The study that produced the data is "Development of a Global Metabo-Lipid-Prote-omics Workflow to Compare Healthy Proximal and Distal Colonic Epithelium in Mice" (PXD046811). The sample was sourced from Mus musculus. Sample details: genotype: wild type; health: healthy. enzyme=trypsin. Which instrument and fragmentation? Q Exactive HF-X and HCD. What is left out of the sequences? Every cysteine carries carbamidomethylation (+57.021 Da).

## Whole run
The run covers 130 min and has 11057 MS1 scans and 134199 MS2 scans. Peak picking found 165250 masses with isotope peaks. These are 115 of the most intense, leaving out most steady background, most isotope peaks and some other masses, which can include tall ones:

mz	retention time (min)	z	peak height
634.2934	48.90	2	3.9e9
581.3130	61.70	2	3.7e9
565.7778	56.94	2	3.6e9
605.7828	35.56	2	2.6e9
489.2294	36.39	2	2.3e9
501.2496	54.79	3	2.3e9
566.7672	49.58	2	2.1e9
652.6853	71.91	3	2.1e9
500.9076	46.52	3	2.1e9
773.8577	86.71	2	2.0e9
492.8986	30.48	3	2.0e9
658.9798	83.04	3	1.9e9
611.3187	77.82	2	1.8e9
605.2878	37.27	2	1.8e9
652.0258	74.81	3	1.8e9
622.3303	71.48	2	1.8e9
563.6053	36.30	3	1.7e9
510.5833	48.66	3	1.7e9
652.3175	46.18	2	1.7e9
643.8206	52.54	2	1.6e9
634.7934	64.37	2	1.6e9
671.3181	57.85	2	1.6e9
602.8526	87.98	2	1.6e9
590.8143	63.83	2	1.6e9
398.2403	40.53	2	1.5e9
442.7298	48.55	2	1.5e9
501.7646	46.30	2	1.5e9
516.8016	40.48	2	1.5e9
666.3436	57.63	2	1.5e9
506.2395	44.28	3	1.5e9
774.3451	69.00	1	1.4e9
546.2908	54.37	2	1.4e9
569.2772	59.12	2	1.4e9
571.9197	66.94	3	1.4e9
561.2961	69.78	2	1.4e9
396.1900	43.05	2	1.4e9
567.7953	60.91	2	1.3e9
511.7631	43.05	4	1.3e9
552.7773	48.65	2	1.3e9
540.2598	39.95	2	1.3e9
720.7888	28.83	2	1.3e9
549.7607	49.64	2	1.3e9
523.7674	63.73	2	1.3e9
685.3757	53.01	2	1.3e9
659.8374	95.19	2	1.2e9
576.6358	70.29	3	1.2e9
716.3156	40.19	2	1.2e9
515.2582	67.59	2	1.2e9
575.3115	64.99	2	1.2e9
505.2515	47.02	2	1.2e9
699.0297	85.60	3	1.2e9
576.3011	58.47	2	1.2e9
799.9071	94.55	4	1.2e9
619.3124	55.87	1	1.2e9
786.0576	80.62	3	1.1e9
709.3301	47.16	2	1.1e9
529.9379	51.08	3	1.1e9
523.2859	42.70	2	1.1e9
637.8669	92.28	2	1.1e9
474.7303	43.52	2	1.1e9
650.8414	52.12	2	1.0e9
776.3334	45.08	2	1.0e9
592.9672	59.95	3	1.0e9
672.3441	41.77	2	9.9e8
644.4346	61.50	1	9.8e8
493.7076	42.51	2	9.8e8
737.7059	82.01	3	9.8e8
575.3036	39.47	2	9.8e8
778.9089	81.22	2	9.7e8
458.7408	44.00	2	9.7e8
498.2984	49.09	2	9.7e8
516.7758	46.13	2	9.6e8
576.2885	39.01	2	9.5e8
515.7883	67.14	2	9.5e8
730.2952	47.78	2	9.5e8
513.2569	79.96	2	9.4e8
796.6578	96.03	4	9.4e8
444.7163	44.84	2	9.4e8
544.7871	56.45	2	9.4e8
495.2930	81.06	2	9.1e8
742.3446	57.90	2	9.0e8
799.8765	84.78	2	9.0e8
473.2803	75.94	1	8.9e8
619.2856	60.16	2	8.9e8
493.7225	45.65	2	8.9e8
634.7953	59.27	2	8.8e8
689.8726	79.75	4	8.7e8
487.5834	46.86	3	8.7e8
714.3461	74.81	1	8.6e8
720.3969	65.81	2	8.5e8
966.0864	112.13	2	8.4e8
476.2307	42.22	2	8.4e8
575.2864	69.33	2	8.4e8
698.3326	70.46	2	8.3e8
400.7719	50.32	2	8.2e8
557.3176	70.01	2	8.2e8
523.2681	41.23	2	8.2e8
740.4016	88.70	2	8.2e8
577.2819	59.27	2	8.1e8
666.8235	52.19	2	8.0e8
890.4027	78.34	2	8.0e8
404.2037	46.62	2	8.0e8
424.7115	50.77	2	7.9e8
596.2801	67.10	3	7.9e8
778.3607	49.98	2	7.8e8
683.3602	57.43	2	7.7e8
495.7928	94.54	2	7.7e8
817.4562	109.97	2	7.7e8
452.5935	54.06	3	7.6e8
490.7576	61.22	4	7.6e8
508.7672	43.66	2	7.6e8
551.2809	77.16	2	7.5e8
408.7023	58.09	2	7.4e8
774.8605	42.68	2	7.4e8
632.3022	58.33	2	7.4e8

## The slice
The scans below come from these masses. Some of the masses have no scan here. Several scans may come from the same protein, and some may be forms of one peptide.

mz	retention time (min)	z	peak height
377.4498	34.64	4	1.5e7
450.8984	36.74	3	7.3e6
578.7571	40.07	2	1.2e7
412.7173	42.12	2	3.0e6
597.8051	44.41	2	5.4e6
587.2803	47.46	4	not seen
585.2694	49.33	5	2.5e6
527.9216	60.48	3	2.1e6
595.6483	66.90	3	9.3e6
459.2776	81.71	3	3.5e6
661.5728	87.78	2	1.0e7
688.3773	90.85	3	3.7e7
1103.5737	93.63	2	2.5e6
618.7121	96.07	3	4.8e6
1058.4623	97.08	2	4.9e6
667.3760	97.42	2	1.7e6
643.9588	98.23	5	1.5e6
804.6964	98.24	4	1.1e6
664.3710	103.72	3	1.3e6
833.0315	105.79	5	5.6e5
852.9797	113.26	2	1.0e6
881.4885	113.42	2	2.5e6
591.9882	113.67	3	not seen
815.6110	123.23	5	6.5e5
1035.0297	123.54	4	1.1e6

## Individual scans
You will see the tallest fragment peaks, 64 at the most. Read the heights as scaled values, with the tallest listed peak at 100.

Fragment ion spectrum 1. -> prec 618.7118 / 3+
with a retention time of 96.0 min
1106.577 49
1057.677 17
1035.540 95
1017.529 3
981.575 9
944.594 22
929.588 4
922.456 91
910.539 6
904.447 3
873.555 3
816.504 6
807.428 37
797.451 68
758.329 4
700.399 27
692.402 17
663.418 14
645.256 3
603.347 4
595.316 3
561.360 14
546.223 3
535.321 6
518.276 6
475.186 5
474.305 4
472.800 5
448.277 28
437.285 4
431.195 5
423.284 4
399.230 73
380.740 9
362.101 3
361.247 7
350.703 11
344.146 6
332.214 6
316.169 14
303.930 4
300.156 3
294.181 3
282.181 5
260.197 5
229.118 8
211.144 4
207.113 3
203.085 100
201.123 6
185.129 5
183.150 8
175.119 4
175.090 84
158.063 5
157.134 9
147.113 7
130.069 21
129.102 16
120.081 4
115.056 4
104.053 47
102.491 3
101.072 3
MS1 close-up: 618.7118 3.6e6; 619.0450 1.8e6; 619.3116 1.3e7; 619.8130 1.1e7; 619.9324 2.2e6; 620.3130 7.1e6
Annotation: 101.072 is immonium Q | 175.119 is y1 | 282.181 is int PLA | 294.181 is int PPV | 332.214 is b6^2 | 350.703 is y6^2 | 380.740 is b7^2 | 399.230 is y7^2 | 437.285 is b8^2 | 472.800 is b9^2 | 474.305 is y4 | 535.321 is int PPVLQ | 603.347 is y5 | 663.418 is b6 | 700.399 is y6 | 797.451 is y7 | 873.555 is b8 | 910.539 is y8 | 944.594 is b9 | 981.575 is y9 | 1057.677 is b10
Putative peptide: KPPVLQPLALPPELSVR
How sure: 99%
Further peaks fit a co-eluting peptide: MALDDMISTLK (2+, m/z 619.31): 147.113 is y1 | 203.085 is b2 | 260.197 is y2 | 316.169 is b3 | 361.247 is y3 | 431.195 is b4 | 448.277 is y4 | 546.223 is b5 | 561.360 is y5 | 692.402 is y6 | 807.428 is y7 | 922.456 is y8 | 1035.540 is y9 | 1106.577 is y10

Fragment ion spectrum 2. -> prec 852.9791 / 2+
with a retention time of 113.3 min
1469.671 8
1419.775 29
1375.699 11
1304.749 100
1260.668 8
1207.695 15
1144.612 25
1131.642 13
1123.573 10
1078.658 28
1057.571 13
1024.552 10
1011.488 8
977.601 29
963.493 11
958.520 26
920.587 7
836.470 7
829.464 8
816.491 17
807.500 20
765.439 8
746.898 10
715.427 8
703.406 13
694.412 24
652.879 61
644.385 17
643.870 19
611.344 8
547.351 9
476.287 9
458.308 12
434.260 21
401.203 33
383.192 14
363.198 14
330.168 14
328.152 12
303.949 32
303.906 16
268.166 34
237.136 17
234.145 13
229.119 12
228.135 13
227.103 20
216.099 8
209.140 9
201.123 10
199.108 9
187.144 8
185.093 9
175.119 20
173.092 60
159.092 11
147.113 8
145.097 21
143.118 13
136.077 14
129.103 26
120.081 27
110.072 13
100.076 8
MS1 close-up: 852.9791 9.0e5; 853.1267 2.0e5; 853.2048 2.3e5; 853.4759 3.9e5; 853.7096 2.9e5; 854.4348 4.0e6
Annotation: 120.081 is immonium F | 129.103 is y1-18 | 145.097 is a2 | 147.113 is y1 | 173.092 is b2 | 199.108 is int PE-28 | 201.123 is int LS | 227.103 is int PE | 229.119 is int ID | 234.145 is y2 | 268.166 is b3-18 | 328.152 is int PET | 330.168 is int TID | 383.192 is b4-18 | 401.203 is b4 | 434.260 is y4 | 547.351 is y5 | 611.344 is int PETGLL | 643.870 is y12-18^2 | 652.879 is y12^2 | 694.412 is y6 | 807.500 is y7 | 920.587 is y8 | 977.601 is y9 | 1078.658 is y10 | 1207.695 is y11 | 1304.749 is y12 | 1419.775 is y13
Putative peptide: ATIDPETGLLFLSLSK
How sure: 99%
Further peaks fit a co-eluting peptide: GLGTDEDSILNLLTSR (2+, m/z 852.45): 175.119 is y1 | 228.135 is b3 | 363.198 is y3 | 476.287 is y4 | 703.406 is y6 | 816.491 is y7 | 1131.642 is y10

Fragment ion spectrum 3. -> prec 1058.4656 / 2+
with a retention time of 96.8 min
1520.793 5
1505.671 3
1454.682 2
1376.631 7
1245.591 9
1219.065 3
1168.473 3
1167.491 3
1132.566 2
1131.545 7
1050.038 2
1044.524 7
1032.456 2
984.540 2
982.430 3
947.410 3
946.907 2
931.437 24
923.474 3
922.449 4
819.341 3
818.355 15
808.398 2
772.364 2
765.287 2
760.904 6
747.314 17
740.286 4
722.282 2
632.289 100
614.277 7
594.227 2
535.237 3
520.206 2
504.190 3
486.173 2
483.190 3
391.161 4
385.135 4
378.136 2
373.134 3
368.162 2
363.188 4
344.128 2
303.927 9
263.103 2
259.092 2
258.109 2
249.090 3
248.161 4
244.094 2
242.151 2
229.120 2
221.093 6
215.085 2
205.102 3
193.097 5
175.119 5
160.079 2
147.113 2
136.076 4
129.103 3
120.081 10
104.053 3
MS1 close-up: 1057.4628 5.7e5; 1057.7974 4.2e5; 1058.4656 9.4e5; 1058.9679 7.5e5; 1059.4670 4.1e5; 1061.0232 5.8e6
Annotation: 104.053 is immonium M | 120.081 is immonium F | 129.103 is y1-18 | 136.076 is immonium Y | 147.113 is y1 | 193.097 is a2 | 221.093 is b2 | 244.094 is int DQ | 248.161 is y2 | 258.109 is int QE | 263.103 is int FD | 363.188 is y3 | 368.162 is b3 | 373.134 is int DQE | 385.135 is int DPGD | 391.161 is int FDQ | 483.190 is b4 | 520.206 is int FDQE | 535.237 is y5 | 594.227 is b5-17 | 614.277 is y6-18 | 632.289 is y6 | 722.282 is b6-18 | 740.286 is b6 | 747.314 is y7 | 818.355 is y8 | 931.437 is y9 | 1044.524 is y10 | 1131.545 is y11 | 1167.491 is b10-18 | 1168.473 is b10-17 | 1245.591 is y12 | 1376.631 is y13 | 1505.671 is y14
Putative peptide: GYFDQEMNSILADPGDDTK
How sure: 99%

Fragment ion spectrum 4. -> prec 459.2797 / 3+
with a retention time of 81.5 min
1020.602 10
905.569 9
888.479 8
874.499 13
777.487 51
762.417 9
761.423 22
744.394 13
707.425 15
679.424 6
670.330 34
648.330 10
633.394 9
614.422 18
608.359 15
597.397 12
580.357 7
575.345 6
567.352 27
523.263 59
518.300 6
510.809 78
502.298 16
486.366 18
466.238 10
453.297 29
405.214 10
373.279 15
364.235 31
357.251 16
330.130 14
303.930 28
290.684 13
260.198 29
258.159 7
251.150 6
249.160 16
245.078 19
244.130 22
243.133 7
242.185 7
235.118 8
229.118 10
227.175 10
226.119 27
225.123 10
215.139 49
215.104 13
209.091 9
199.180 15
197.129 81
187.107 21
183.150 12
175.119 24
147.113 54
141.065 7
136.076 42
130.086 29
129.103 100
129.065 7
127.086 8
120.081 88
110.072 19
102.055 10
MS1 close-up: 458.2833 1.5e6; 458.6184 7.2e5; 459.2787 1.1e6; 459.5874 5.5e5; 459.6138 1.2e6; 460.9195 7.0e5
Annotation: 102.055 is a1 | 129.103 is y1-18 | 130.086 is y1-17 | 136.076 is immonium Y | 147.113 is y1 | 215.139 is a2 | 225.123 is b2-18 | 242.185 is y2-18 | 243.133 is b2 | 260.198 is y2 | 373.279 is y3 | 405.214 is int YQL | 453.297 is y7^2 | 486.366 is y4 | 502.298 is y8-17^2 | 510.809 is y8^2 | 518.300 is int YQLL | 567.352 is y9^2 | 597.397 is y5-17 | 614.422 is y5 | 744.394 is b6-18 | 762.417 is b6 | 777.487 is y6 | 905.569 is y7 | 1020.602 is y8
Putative peptide: ELIDKYQLLIK
How sure: 99%
Further peaks fit a co-eluting peptide: LLHPFVFGQYR (3+, m/z 459.59): 175.119 is y1 | 227.175 is b2 | 364.235 is b3 | 466.238 is y3 | 523.263 is y4 | 608.359 is b5 | 670.330 is y5 | 707.425 is b6

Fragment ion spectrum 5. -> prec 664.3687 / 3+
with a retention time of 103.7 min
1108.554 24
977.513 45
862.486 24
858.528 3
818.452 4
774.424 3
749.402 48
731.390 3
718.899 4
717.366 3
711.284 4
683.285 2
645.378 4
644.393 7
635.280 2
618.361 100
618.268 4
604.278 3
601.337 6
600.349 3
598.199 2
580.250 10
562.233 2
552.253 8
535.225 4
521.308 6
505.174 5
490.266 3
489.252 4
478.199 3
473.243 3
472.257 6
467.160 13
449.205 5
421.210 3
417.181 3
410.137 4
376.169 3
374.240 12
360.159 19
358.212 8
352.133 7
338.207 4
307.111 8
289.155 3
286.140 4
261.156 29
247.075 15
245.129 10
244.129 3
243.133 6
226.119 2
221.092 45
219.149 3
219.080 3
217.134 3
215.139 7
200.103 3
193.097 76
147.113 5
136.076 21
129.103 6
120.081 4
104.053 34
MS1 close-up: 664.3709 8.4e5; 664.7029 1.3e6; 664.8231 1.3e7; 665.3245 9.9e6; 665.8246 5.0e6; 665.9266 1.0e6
Annotation: 104.053 is immonium M | 120.081 is immonium F | 215.139 is a2 | 243.133 is b2 | 338.207 is b3-18 | 521.308 is y9-17^2 | 644.393 is y5 | 645.378 is y12^2 | 718.899 is y13^2 | 774.424 is y14-17^2 | 818.452 is y15^2 | 858.528 is y7
Putative peptide: ELLAQFSSGSLTLPMLKR
How sure: 90%
Further peaks fit a co-eluting peptide: GYMDLMPFINK (2+, m/z 664.82): 147.113 is y1 | 221.092 is b2 | 261.156 is y2 | 352.133 is b3 | 374.240 is y3 | 467.160 is b4 | 580.250 is b5 | 618.361 is y5 | 711.284 is b6 | 749.402 is y6 | 862.486 is y7 | 977.513 is y8 | 1108.554 is y9

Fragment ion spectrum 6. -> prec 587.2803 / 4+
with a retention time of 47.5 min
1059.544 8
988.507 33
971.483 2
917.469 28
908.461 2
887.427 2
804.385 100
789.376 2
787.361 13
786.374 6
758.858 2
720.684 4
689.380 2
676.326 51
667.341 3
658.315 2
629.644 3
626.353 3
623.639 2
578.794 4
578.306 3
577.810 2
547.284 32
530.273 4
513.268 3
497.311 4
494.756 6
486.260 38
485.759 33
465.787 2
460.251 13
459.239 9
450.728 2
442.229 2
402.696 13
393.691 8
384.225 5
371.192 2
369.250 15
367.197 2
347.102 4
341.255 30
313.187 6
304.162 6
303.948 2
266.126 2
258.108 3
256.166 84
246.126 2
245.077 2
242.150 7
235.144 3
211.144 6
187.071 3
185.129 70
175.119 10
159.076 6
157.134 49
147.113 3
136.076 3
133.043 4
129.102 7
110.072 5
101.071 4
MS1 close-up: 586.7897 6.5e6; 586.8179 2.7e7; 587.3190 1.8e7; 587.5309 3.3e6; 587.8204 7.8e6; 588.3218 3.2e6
Annotation: 110.072 is immonium H | 129.102 is y1-18 | 133.043 is immonium C(cam) | 147.113 is y1 | 159.076 is a2 | 187.071 is b2 | 347.102 is b3 | 629.644 is y16^3 | 667.341 is y17^3 | 720.684 is y18^3 | 758.858 is y13^2 | 887.427 is b8
Putative peptide: DACIIEKGEEHCGHLIEAHK
How sure: 90%
Further peaks fit a co-eluting peptide: LAAIQESGVER (2+, m/z 586.82): 175.119 is y1 | 185.129 is b2 | 256.166 is b3 | 304.162 is y2 | 369.250 is b4 | 460.251 is y4 | 497.311 is b5 | 547.284 is y5 | 626.353 is b6 | 676.326 is y6 | 804.385 is y7 | 917.469 is y8 | 988.507 is y9 | 1059.544 is y10

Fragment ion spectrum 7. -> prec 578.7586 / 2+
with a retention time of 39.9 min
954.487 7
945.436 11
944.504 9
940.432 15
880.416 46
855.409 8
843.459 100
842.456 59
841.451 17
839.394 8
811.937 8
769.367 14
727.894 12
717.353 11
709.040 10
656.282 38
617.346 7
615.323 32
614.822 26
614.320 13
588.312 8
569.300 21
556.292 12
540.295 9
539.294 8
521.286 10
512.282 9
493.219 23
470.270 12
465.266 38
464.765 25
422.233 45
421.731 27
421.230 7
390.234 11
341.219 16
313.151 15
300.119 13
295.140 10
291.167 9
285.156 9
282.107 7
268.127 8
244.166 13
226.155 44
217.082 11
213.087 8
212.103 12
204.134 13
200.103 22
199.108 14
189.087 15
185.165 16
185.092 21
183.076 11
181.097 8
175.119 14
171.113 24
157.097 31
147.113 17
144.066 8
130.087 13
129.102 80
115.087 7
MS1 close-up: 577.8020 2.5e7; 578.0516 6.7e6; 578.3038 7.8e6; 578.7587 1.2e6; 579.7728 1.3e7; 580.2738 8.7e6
Annotation: 175.119 is y1 | 189.087 is a2 | 217.082 is b2 | 493.219 is y4 | 656.282 is y5 | 769.367 is y6 | 940.432 is y8
Putative peptide: DTGNLYCTGR
How sure: 90%

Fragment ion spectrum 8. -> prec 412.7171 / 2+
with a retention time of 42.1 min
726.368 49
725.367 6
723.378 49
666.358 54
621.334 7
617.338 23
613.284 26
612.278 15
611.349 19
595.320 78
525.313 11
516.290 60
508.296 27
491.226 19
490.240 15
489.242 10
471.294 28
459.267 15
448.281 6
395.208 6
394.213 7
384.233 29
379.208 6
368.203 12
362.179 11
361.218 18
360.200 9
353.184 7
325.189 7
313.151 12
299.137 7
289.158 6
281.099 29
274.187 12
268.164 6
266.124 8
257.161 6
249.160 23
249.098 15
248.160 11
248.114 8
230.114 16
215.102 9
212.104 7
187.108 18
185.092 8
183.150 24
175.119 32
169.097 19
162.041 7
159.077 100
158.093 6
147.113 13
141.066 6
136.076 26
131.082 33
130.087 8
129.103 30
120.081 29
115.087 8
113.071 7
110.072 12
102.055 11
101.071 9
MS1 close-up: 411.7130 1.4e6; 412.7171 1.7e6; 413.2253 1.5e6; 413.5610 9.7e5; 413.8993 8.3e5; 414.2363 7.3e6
Annotation: 120.081 is immonium F | 131.082 is a2 | 141.066 is b2-18 | 158.093 is y1-17 | 159.077 is b2 | 169.097 is int SV-18 | 175.119 is y1 | 187.108 is int SV | 212.104 is b3-18 | 230.114 is b3 | 257.161 is y2-17 | 274.187 is y2 | 289.158 is y5-18^2 | 299.137 is b4-18 | 353.184 is y7-18^2 | 361.218 is y3 | 595.320 is y5 | 666.358 is y6 | 723.378 is y7
Putative peptide: TGASFSVR
How sure: 99%

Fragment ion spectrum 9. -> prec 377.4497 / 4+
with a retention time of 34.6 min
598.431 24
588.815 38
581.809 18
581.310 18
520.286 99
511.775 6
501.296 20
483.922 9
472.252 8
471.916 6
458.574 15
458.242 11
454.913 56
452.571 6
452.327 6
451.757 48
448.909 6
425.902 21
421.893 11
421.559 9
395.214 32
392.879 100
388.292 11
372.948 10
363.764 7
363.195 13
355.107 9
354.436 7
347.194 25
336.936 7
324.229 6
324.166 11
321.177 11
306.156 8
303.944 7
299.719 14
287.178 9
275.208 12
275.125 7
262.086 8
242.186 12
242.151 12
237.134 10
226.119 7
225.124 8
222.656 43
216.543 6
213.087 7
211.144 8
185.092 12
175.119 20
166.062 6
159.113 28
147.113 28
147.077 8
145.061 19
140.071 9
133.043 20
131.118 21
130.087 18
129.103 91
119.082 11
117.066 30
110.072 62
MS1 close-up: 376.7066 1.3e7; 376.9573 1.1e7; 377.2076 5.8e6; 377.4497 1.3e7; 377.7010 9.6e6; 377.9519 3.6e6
Annotation: 110.072 is immonium H | 117.066 is a2 | 145.061 is b2 | 175.119 is y1 | 222.656 is y3^2 | 237.134 is int VH | 275.125 is int HH | 287.178 is y4^2 | 306.156 is int SVH-18 | 324.166 is int SVH | 347.194 is y8^3 | 363.195 is y12^4 | 372.948 is parent-18^4 | 392.879 is y9^3 | 395.214 is y6^2 | 425.902 is y10^3 | 451.757 is y7^2 | 454.913 is y11^3 | 483.922 is y12^3 | 511.775 is y8-17^2 | 520.286 is y8^2 | 588.815 is y9^2
Putative peptide: GSSVHHLSEELRR
How sure: 99%

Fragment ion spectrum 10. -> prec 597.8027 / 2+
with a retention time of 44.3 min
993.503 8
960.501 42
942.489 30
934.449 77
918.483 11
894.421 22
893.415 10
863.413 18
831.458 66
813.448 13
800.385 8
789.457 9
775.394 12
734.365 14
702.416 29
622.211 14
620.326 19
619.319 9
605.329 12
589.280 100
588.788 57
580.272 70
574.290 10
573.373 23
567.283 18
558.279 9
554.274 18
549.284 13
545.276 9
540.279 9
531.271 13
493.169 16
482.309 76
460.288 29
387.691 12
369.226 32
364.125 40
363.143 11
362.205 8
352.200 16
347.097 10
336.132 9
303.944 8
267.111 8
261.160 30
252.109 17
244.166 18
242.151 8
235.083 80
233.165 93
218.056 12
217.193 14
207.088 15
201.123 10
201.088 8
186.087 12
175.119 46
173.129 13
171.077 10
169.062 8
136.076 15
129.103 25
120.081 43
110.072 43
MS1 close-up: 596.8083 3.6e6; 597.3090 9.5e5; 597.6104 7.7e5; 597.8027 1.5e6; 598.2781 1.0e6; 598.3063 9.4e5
Annotation: 120.081 is immonium F | 129.103 is y1-18 | 201.123 is y2-17 | 233.165 is a2 | 261.160 is b2 | 362.205 is y4 | 605.329 is y7 | 734.365 is y8 | 863.413 is y9 | 934.449 is y10
Putative peptide: FIAEEATASGAK
How sure: 90%

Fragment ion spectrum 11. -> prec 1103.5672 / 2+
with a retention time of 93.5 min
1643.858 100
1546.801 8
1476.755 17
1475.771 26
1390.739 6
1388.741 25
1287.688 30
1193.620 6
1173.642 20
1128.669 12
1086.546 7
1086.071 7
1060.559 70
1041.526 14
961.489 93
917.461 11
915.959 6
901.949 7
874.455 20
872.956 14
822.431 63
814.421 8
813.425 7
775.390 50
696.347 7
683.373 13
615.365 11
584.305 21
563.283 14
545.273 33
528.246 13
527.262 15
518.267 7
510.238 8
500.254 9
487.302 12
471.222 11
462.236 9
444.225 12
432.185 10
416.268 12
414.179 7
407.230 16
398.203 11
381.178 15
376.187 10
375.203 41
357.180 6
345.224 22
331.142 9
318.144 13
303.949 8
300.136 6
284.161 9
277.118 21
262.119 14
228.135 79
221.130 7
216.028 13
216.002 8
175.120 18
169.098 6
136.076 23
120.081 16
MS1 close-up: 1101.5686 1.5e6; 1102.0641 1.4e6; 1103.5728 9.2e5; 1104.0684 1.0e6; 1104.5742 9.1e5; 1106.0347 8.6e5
Annotation: 120.081 is immonium F | 169.098 is int PA | 175.120 is y1 | 228.135 is b2 | 262.119 is int NF | 345.224 is y3 | 357.180 is int STPA | 375.203 is b3 | 444.225 is b4-18 | 462.236 is b4 | 471.222 is int PASTN | 487.302 is y5 | 545.273 is b5-18 | 563.283 is b5 | 584.305 is int PASTNI | 615.365 is y6 | 775.390 is y7 | 813.425 is y16-18^2 | 822.431 is y16^2 | 872.956 is y17^2 | 874.455 is y8 | 961.489 is y9 | 1060.559 is y10 | 1173.642 is y11 | 1287.688 is y12 | 1388.741 is y13 | 1475.771 is y14 | 1546.801 is y15 | 1643.858 is y16
Putative peptide: LNFSTPASTNIVSVCQAAGLR
How sure: 99%

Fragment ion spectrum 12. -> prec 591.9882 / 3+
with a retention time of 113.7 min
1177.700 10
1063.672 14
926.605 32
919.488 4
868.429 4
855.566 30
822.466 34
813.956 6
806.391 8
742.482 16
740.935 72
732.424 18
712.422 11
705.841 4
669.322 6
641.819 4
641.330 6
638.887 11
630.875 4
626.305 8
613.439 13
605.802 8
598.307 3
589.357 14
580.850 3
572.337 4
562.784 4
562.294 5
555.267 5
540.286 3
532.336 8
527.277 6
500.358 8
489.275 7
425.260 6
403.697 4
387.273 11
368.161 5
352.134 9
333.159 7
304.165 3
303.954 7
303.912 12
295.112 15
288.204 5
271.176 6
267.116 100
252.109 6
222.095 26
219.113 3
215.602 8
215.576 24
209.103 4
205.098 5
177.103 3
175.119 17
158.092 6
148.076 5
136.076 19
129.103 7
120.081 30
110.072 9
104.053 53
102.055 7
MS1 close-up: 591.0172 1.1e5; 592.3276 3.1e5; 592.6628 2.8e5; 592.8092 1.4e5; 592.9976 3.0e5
Annotation: -
Putative peptide: not identified

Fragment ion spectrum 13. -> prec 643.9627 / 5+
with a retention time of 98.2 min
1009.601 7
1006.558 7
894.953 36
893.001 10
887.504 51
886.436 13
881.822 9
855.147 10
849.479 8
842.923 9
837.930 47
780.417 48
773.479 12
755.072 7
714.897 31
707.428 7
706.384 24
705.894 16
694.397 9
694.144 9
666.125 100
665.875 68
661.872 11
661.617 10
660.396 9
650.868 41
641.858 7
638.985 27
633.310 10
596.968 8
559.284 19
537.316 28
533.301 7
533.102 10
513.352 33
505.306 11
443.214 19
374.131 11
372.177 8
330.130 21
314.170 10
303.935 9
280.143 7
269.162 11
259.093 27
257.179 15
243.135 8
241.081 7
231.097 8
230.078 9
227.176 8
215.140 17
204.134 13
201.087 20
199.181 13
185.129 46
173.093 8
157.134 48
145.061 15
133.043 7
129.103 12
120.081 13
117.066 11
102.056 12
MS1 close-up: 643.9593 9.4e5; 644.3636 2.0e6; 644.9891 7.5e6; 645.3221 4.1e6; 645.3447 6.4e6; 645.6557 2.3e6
Annotation: 102.056 is immonium E | 157.134 is a2 | 185.129 is b2 | 257.179 is y4^2 | 314.170 is b3 | 330.130 is int AEE | 372.177 is int EEL | 443.214 is b4 | 513.352 is y4 | 849.479 is y15^2 | 855.147 is y23^3 | 887.504 is y24^3 | 893.001 is y16^2 | 1006.558 is y18^2
Putative peptide: LAEELPSLTHLNLSGNNLKDISTLEPLKR
How sure: 90%

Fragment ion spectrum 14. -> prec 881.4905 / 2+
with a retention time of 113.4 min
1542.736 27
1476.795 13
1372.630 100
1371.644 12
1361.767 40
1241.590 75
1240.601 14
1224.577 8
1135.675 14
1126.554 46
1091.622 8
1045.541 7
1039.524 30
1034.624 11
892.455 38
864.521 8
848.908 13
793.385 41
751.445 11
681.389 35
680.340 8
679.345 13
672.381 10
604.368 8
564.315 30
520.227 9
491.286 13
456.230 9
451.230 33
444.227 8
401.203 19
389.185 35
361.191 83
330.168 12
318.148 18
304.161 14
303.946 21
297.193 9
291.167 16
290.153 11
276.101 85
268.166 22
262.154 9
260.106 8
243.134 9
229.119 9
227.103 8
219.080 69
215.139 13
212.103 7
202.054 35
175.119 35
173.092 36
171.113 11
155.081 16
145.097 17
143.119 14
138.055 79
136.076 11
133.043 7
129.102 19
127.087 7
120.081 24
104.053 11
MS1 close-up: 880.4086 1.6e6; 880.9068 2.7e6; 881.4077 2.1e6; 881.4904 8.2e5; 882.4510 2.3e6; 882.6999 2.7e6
Against scan 2, this peptide measures about 57.02 Da heavier. Shared peaks include that scan's b2 and b4. Shifted by that mass: scan 2's y2 to 291.167 (y3 here), y4 to 491.286 (y5 here), y5 to 604.368 (y6 here), y7 to 864.521 (y8 here), y9 to 1034.624 (y10 here).
Annotation: 120.081 is immonium F | 145.097 is a2 | 155.081 is b2-18 | 173.092 is b2 | 268.166 is b3-18 | 291.167 is y3 | 330.168 is int TID | 401.203 is b4 | 491.286 is y5 | 604.368 is y6 | 672.381 is y13-18^2 | 681.389 is y13^2 | 864.521 is y8 | 1034.624 is y10 | 1135.675 is y11 | 1361.767 is y13 | 1476.795 is y14
Putative peptide: ATIDPETGLLFLSLSKG
How sure: 99%

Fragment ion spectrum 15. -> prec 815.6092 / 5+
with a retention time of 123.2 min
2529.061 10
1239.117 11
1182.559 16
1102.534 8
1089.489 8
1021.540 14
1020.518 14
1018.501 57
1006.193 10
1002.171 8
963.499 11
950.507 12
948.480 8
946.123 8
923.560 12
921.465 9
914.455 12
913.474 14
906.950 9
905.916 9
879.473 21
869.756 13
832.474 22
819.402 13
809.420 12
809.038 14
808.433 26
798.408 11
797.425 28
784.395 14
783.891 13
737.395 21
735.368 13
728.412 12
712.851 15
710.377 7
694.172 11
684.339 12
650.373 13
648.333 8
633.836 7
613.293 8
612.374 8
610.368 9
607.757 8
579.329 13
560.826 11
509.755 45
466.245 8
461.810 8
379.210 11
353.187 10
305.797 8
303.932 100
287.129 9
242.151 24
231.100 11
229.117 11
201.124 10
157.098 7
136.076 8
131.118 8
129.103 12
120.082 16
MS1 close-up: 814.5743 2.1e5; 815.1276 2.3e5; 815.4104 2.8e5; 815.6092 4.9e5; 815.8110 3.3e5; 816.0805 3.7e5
Annotation: 129.103 is y1-18 | 136.076 is immonium Y | 242.151 is b2 | 353.187 is b3-18 | 509.755 is y8^2 | 560.826 is b10-18^2 | 612.374 is b5 | 735.368 is y6 | 921.465 is y7 | 923.560 is b8 | 963.499 is y16^2 | 1018.501 is y8 | 1102.534 is y18^2 | 1182.559 is y19^2
Putative peptide: LQEKLPTLQSVETELCYN(+0.98)VHWAAETLPWAEEMKK via the M+1 peak
How sure: 85%
Not ruled out: something else (confidence 15%)

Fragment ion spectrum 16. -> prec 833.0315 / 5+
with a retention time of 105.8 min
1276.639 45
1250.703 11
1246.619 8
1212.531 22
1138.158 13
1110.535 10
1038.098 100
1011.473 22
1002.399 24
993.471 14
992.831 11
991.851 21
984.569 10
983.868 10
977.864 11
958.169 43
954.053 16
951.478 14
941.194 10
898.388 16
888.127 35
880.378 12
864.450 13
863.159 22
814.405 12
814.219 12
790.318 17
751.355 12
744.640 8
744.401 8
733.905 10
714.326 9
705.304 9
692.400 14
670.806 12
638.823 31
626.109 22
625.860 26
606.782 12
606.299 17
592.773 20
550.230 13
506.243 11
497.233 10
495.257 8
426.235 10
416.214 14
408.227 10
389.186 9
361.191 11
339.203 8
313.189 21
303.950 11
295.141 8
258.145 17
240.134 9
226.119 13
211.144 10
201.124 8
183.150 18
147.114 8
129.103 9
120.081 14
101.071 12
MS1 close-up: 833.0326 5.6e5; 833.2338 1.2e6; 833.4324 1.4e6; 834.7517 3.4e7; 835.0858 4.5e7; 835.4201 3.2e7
Annotation: 101.071 is immonium Q | 120.081 is immonium F | 129.103 is y1-18 | 147.114 is y1 | 258.145 is y2-18 | 339.203 is int PIQ | 426.235 is int PIQS | 550.230 is b9^2 | 606.782 is b10^2 | 670.806 is b11^2 | 692.400 is y20^3 | 705.304 is b12-18^2 | 714.326 is b12^2 | 790.318 is b6 | 863.159 is y25^3 | 941.194 is y27^3 | 954.053 is y18^2 | 983.868 is y28^3 | 1002.399 is b8 | 1038.098 is y20^2 | 1138.158 is y22^2 | 1212.531 is b10 | 1250.703 is y24^2
Putative peptide: MTEQHYPDPIQSFSPQSIPAPLKGSIDILAEGRPALEK
How sure: 90%

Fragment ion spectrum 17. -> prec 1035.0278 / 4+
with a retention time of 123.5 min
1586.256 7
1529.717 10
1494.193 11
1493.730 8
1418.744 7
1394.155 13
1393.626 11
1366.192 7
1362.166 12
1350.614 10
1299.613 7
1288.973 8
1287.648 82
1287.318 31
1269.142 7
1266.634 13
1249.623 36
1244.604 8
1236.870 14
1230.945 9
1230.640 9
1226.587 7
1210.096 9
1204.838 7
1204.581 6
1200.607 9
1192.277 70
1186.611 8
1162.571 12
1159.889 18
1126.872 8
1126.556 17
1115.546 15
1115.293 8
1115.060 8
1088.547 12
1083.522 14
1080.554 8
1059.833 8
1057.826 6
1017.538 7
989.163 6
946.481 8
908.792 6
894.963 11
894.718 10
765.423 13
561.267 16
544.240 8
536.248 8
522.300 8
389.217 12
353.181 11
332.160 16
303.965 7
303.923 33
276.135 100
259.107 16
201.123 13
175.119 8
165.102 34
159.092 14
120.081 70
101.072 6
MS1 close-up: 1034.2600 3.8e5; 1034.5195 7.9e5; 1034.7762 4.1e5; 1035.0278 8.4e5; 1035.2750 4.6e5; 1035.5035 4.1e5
Annotation: 101.072 is immonium Q | 120.081 is immonium F | 159.092 is immonium W | 175.119 is y1 | 201.123 is int LS | 259.107 is b2-17 | 276.135 is b2 | 389.217 is b3 | 522.300 is y4 | 544.240 is b5-17 | 561.267 is b5 | 989.163 is y25^3 | 1088.547 is y28^3 | 1192.277 is y31^3 | 1230.640 is y32^3 | 1249.623 is y33^3 | 1269.142 is y22^2 | 1287.318 is y34^3 | 1287.648 is y34^3+i | 1362.166 is y23^2 | 1418.744 is y24^2
Putative peptide: FQLGDPTLNALEIWGAEYQESNALLLRPSDRDFLSR via the M+2 peak
How sure: 55%
Not ruled out: FQLGDPTLN(+0.98)ALEIWGAEYQESNALLLRPSDRDFLSR via the M+1 peak (confidence 30%)

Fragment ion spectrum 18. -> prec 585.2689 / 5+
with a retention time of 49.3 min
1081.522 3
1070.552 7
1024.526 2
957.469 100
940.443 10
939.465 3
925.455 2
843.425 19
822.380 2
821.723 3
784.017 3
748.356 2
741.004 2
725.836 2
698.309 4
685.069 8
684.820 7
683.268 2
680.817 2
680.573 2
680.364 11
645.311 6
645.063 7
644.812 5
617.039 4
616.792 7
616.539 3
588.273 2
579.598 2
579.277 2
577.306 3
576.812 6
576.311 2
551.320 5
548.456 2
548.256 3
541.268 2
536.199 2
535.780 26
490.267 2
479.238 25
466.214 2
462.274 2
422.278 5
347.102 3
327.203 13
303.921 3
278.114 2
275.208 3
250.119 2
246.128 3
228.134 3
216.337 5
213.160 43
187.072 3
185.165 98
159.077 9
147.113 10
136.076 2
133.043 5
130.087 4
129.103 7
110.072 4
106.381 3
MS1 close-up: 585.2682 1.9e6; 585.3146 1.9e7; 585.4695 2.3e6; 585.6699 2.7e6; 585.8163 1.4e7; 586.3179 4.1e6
Relative to scan 6, this peptide measures about 576.22 Da heavier. Shared peaks include scan 6's b2 and b3. Shifted by that mass, divided by the ion's charge: that scan's y16^3 to 821.723 (y20^3 here).
Annotation: 110.072 is immonium H | 133.043 is immonium C(cam) | 159.077 is a2 | 187.072 is b2 | 347.102 is b3 | 466.214 is y7^2 | 698.309 is y17^3 | 741.004 is y18^3 | 784.017 is y19^3 | 821.723 is y20^3
Putative peptide: DACIIEKGEEHCGHLIEAHKECMR
How sure: 90%
Further peaks fit a co-eluting peptide: VINYEEFKK (2+, m/z 585.31): 147.113 is y1 | 213.160 is b2 | 275.208 is y2 | 327.203 is b3 | 422.278 is y3 | 490.267 is b4 | 551.320 is y4 | 680.364 is y5 | 748.356 is b6 | 843.425 is y6 | 957.469 is y7 | 1070.552 is y8

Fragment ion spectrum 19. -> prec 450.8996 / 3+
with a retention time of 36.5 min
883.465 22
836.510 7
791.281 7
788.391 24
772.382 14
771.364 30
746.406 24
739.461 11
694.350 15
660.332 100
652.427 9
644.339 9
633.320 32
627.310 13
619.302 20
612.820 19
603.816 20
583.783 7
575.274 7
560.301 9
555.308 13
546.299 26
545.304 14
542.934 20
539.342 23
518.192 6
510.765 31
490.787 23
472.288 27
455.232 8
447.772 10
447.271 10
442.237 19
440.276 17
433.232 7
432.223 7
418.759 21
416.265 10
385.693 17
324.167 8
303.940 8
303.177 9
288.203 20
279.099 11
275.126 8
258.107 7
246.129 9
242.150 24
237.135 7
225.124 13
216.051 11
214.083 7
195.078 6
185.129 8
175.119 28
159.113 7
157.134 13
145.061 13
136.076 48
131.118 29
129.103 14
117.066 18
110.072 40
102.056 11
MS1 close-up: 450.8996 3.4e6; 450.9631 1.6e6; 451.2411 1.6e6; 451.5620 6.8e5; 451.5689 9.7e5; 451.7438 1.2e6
Against scan 9, the neutral mass is about 156.09 Da lighter. Recurring here: that scan's b2 and y1. Moved by the same mass, divided by the ion's charge: that scan's y8^2 to 442.237 (y7^2 here), y9^2 to 510.765 (y8^2 here).
Annotation: 102.056 is immonium E | 110.072 is immonium H | 117.066 is a2 | 145.061 is b2 | 175.119 is y1 | 214.083 is b3-18 | 288.203 is y2 | 324.167 is int SVH | 433.232 is y7-18^2 | 442.237 is y7^2 | 510.765 is y8^2 | 560.301 is y9^2 | 603.816 is y10^2 | 633.320 is y5 | 746.406 is y6 | 883.465 is y7
Putative peptide: GSSVHHLSEELR
How sure: 99%

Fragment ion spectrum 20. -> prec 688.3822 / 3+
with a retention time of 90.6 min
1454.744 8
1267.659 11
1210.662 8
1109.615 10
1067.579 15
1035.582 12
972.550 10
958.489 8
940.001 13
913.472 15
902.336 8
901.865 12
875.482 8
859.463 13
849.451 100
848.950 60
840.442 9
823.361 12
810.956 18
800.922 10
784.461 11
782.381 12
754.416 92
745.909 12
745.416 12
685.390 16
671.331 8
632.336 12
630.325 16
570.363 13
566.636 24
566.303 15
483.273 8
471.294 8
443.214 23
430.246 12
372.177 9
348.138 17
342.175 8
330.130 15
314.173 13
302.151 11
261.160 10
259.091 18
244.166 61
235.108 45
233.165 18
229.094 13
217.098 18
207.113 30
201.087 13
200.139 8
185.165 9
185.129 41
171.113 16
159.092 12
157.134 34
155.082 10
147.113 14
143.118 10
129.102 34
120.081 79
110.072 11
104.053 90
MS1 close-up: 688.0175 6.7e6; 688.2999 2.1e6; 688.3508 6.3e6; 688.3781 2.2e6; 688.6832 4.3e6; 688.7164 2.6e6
Compared with scan 13, this peptide measures about 1152.65 Da lighter. Recurring here: scan 13's b2, b3 and b4.
Annotation: 110.072 is immonium H | 129.102 is y1-18 | 147.113 is y1 | 157.134 is a2 | 185.129 is b2 | 314.173 is b3 | 330.130 is int AEE | 342.175 is int NNL | 372.177 is int EEL | 443.214 is b4 | 632.336 is y6 | 745.416 is y7 | 745.909 is y14-17^2 | 754.416 is y14^2 | 810.956 is y15^2 | 859.463 is y8 | 875.482 is y16^2 | 940.001 is y17^2 | 972.550 is y9 | 1109.615 is y10 | 1210.662 is y11
Putative peptide: LAEELPSLTHLNLSGNNLK
How sure: 90%
Further peaks fit a co-eluting peptide: FSMPGFKAEGPEVDVNLPK (3+, m/z 688.02): 235.108 is b2 | 244.166 is y2 | 471.294 is y4 | 570.363 is y5 | 685.390 is y6 | 784.461 is y7 | 1067.579 is y10 | 1267.659 is y12

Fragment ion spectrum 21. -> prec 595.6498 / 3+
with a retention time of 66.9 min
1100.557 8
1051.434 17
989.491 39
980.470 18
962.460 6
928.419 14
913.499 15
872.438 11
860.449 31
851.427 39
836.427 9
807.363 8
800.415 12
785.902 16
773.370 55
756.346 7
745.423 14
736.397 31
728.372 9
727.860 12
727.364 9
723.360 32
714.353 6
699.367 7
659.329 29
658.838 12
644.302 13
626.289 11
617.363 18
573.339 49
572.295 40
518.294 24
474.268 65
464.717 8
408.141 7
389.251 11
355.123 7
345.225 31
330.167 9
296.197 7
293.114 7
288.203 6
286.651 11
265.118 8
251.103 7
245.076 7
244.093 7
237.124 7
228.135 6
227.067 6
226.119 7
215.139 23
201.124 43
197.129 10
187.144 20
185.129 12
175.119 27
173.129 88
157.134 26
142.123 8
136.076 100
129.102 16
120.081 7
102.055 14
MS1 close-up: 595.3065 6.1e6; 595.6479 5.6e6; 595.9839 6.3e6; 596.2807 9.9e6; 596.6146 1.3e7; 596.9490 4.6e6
Annotation: 175.119 is y1 | 187.144 is a2 | 197.129 is b2-18 | 215.139 is b2 | 286.651 is y4^2 | 296.197 is b3-18 | 330.167 is y5^2 | 572.295 is y4 | 659.329 is y5 | 727.364 is y12-18^2 | 727.860 is y12-17^2 | 756.346 is y6-17 | 773.370 is y6 | 785.902 is y13^2 | 800.415 is b7 | 836.427 is y14^2 | 872.438 is y7 | 913.499 is b8 | 1100.557 is y9
Putative peptide: LTVQDKDLVNSPNWR
How sure: 99%
Further peaks fit a co-eluting peptide: NKDQGTYEDYVEGLR (3+, m/z 596.28): 288.203 is y2 | 345.225 is y3 | 474.268 is y4 | 573.339 is y5 | 644.302 is b6 | 736.397 is y6 | 807.363 is b7 | 851.427 is y7 | 980.470 is y8 | 1051.434 is b9

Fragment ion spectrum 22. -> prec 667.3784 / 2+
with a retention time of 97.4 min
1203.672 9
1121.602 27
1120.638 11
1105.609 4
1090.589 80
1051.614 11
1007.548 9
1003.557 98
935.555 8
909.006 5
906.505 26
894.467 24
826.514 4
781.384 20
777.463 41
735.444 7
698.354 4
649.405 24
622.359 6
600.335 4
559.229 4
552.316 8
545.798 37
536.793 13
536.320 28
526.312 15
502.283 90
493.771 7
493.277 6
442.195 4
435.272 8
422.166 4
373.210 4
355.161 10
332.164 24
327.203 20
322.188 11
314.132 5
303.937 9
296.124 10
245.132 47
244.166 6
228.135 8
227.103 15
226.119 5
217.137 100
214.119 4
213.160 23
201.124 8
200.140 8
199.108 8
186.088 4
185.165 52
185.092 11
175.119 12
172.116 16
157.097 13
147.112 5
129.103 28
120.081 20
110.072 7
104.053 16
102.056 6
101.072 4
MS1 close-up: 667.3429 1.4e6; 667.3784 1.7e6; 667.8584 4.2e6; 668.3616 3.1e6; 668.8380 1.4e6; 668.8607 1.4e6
Annotation: 175.119 is y1 | 185.165 is a2 | 213.160 is b2 | 327.203 is b3 | 552.316 is y4 | 649.405 is b6-18 | 781.384 is y6 | 894.467 is y7 | 1007.548 is y8 | 1121.602 is y9
Putative peptide: IVNLLNDLYTR
How sure: 99%
Further peaks fit a co-eluting peptide: LVGQSIIAYLQK (2+, m/z 666.90): 147.112 is y1 | 622.359 is y5 | 735.444 is y6 | 935.555 is y8 | 1120.638 is y10

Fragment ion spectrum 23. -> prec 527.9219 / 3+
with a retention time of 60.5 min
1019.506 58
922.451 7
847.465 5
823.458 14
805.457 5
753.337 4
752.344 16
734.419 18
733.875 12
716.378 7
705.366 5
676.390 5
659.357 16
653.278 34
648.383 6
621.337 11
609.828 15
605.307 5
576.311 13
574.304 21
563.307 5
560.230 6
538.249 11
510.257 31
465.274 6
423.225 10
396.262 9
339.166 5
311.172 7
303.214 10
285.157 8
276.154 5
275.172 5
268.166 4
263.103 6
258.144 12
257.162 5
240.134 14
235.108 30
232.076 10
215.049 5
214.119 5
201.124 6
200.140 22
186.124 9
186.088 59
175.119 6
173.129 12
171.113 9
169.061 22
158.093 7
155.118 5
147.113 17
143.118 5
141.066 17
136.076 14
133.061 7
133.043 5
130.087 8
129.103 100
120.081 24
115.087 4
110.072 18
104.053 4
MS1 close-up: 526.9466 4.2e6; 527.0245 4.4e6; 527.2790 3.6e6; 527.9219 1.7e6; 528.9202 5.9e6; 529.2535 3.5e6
Annotation: 120.081 is immonium F | 133.043 is a1 | 158.093 is y1-17 | 175.119 is y1 | 303.214 is y2 | 576.311 is y5 | 847.465 is y8
Putative peptide: CPACFVGTITGDKR
How sure: 80%
Not ruled out: RGADGVM(+15.99)RTMNTEK (confidence 5%); something else (confidence 15%)

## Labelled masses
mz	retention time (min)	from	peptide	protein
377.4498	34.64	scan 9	GSSVHHLSEELRR	Eppk1
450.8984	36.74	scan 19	GSSVHHLSEELR	Eppk1
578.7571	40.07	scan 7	DTGNLYCTGR	Dsc2
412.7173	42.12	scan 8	TGASFSVR	Acot8
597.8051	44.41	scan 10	FIAEEATASGAK	Impa2
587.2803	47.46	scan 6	DACIIEKGEEHCGHLIEAHK	Cox17
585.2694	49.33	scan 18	DACIIEKGEEHCGHLIEAHKECMR	Cox17
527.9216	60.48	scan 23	CPACFVGTITGDKR (uncertain)	Pfas, if the peptide is right
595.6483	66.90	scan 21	LTVQDKDLVNSPNWR	Dsc2
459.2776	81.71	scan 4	ELIDKYQLLIK	Dsc2
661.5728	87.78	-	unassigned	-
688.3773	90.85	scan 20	LAEELPSLTHLNLSGNNLK	Anp32b
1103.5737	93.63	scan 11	LNFSTPASTNIVSVCQAAGLR	Pfas
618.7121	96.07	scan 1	KPPVLQPLALPPELSVR	Pfas
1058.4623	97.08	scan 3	GYFDQEMNSILADPGDDTK	Eppk1
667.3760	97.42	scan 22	IVNLLNDLYTR	Gucy1b1
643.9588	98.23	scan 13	LAEELPSLTHLNLSGNNLKDISTLEPLKR	Anp32b
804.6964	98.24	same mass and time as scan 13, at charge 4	LAEELPSLTHLNLSGNNLKDISTLEPLKR	Anp32b
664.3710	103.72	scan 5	ELLAQFSSGSLTLPMLKR	Eppk1
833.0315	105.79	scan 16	MTEQHYPDPIQSFSPQSIPAPLKGSIDILAEGRPALEK	Pfas
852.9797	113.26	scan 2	ATIDPETGLLFLSLSK	Eppk1
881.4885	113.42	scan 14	ATIDPETGLLFLSLSKG	Eppk1
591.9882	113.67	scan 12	unassigned	-
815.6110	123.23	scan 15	LQEKLPTLQSVETELCYN(+0.98)VHWAAETLPWAEEMKK via the M+1 peak	Pfas
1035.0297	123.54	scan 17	FQLGDPTLNALEIWGAEYQESNALLLRPSDRDFLSR via the M+2 peak (uncertain)	Pfas

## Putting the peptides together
- Scans 1, 11, 15, 16 and 17: 5 peptides of Phosphoribosylformylglycinamidine synthase (Pfas, Q5SUR0). These scans cover residues 26-59, 94-114, 149-186, 542-577 and 645-661 of its 1337 residues. Scan 23 may belong here too.
- Scans 2, 3, 5, 9, 14 and 19: 6 peptides of Epiplakin (Eppk1, Q8R0W0). These scans cover residues 2429-2441, 2552-2569, 6494-6512 and 6532-6548 of its 6548 residues.
- Scans 4, 7 and 21: 3 peptides of Desmocollin-2 (Dsc2, P55292). These scans cover residues 191-200, 314-324 and 376-390 of its 902 residues.
- Scans 6 and 18: 2 peptides of Cytochrome c oxidase copper chaperone (Cox17, P56394). These scans cover residues 34-57 of its 63 residues.
- Scans 13 and 20: 2 peptides of Acidic leucine-rich nuclear phosphoprotein 32 family member B (Anp32b, Q9EST5). These scans cover residues 83-111 of its 272 residues.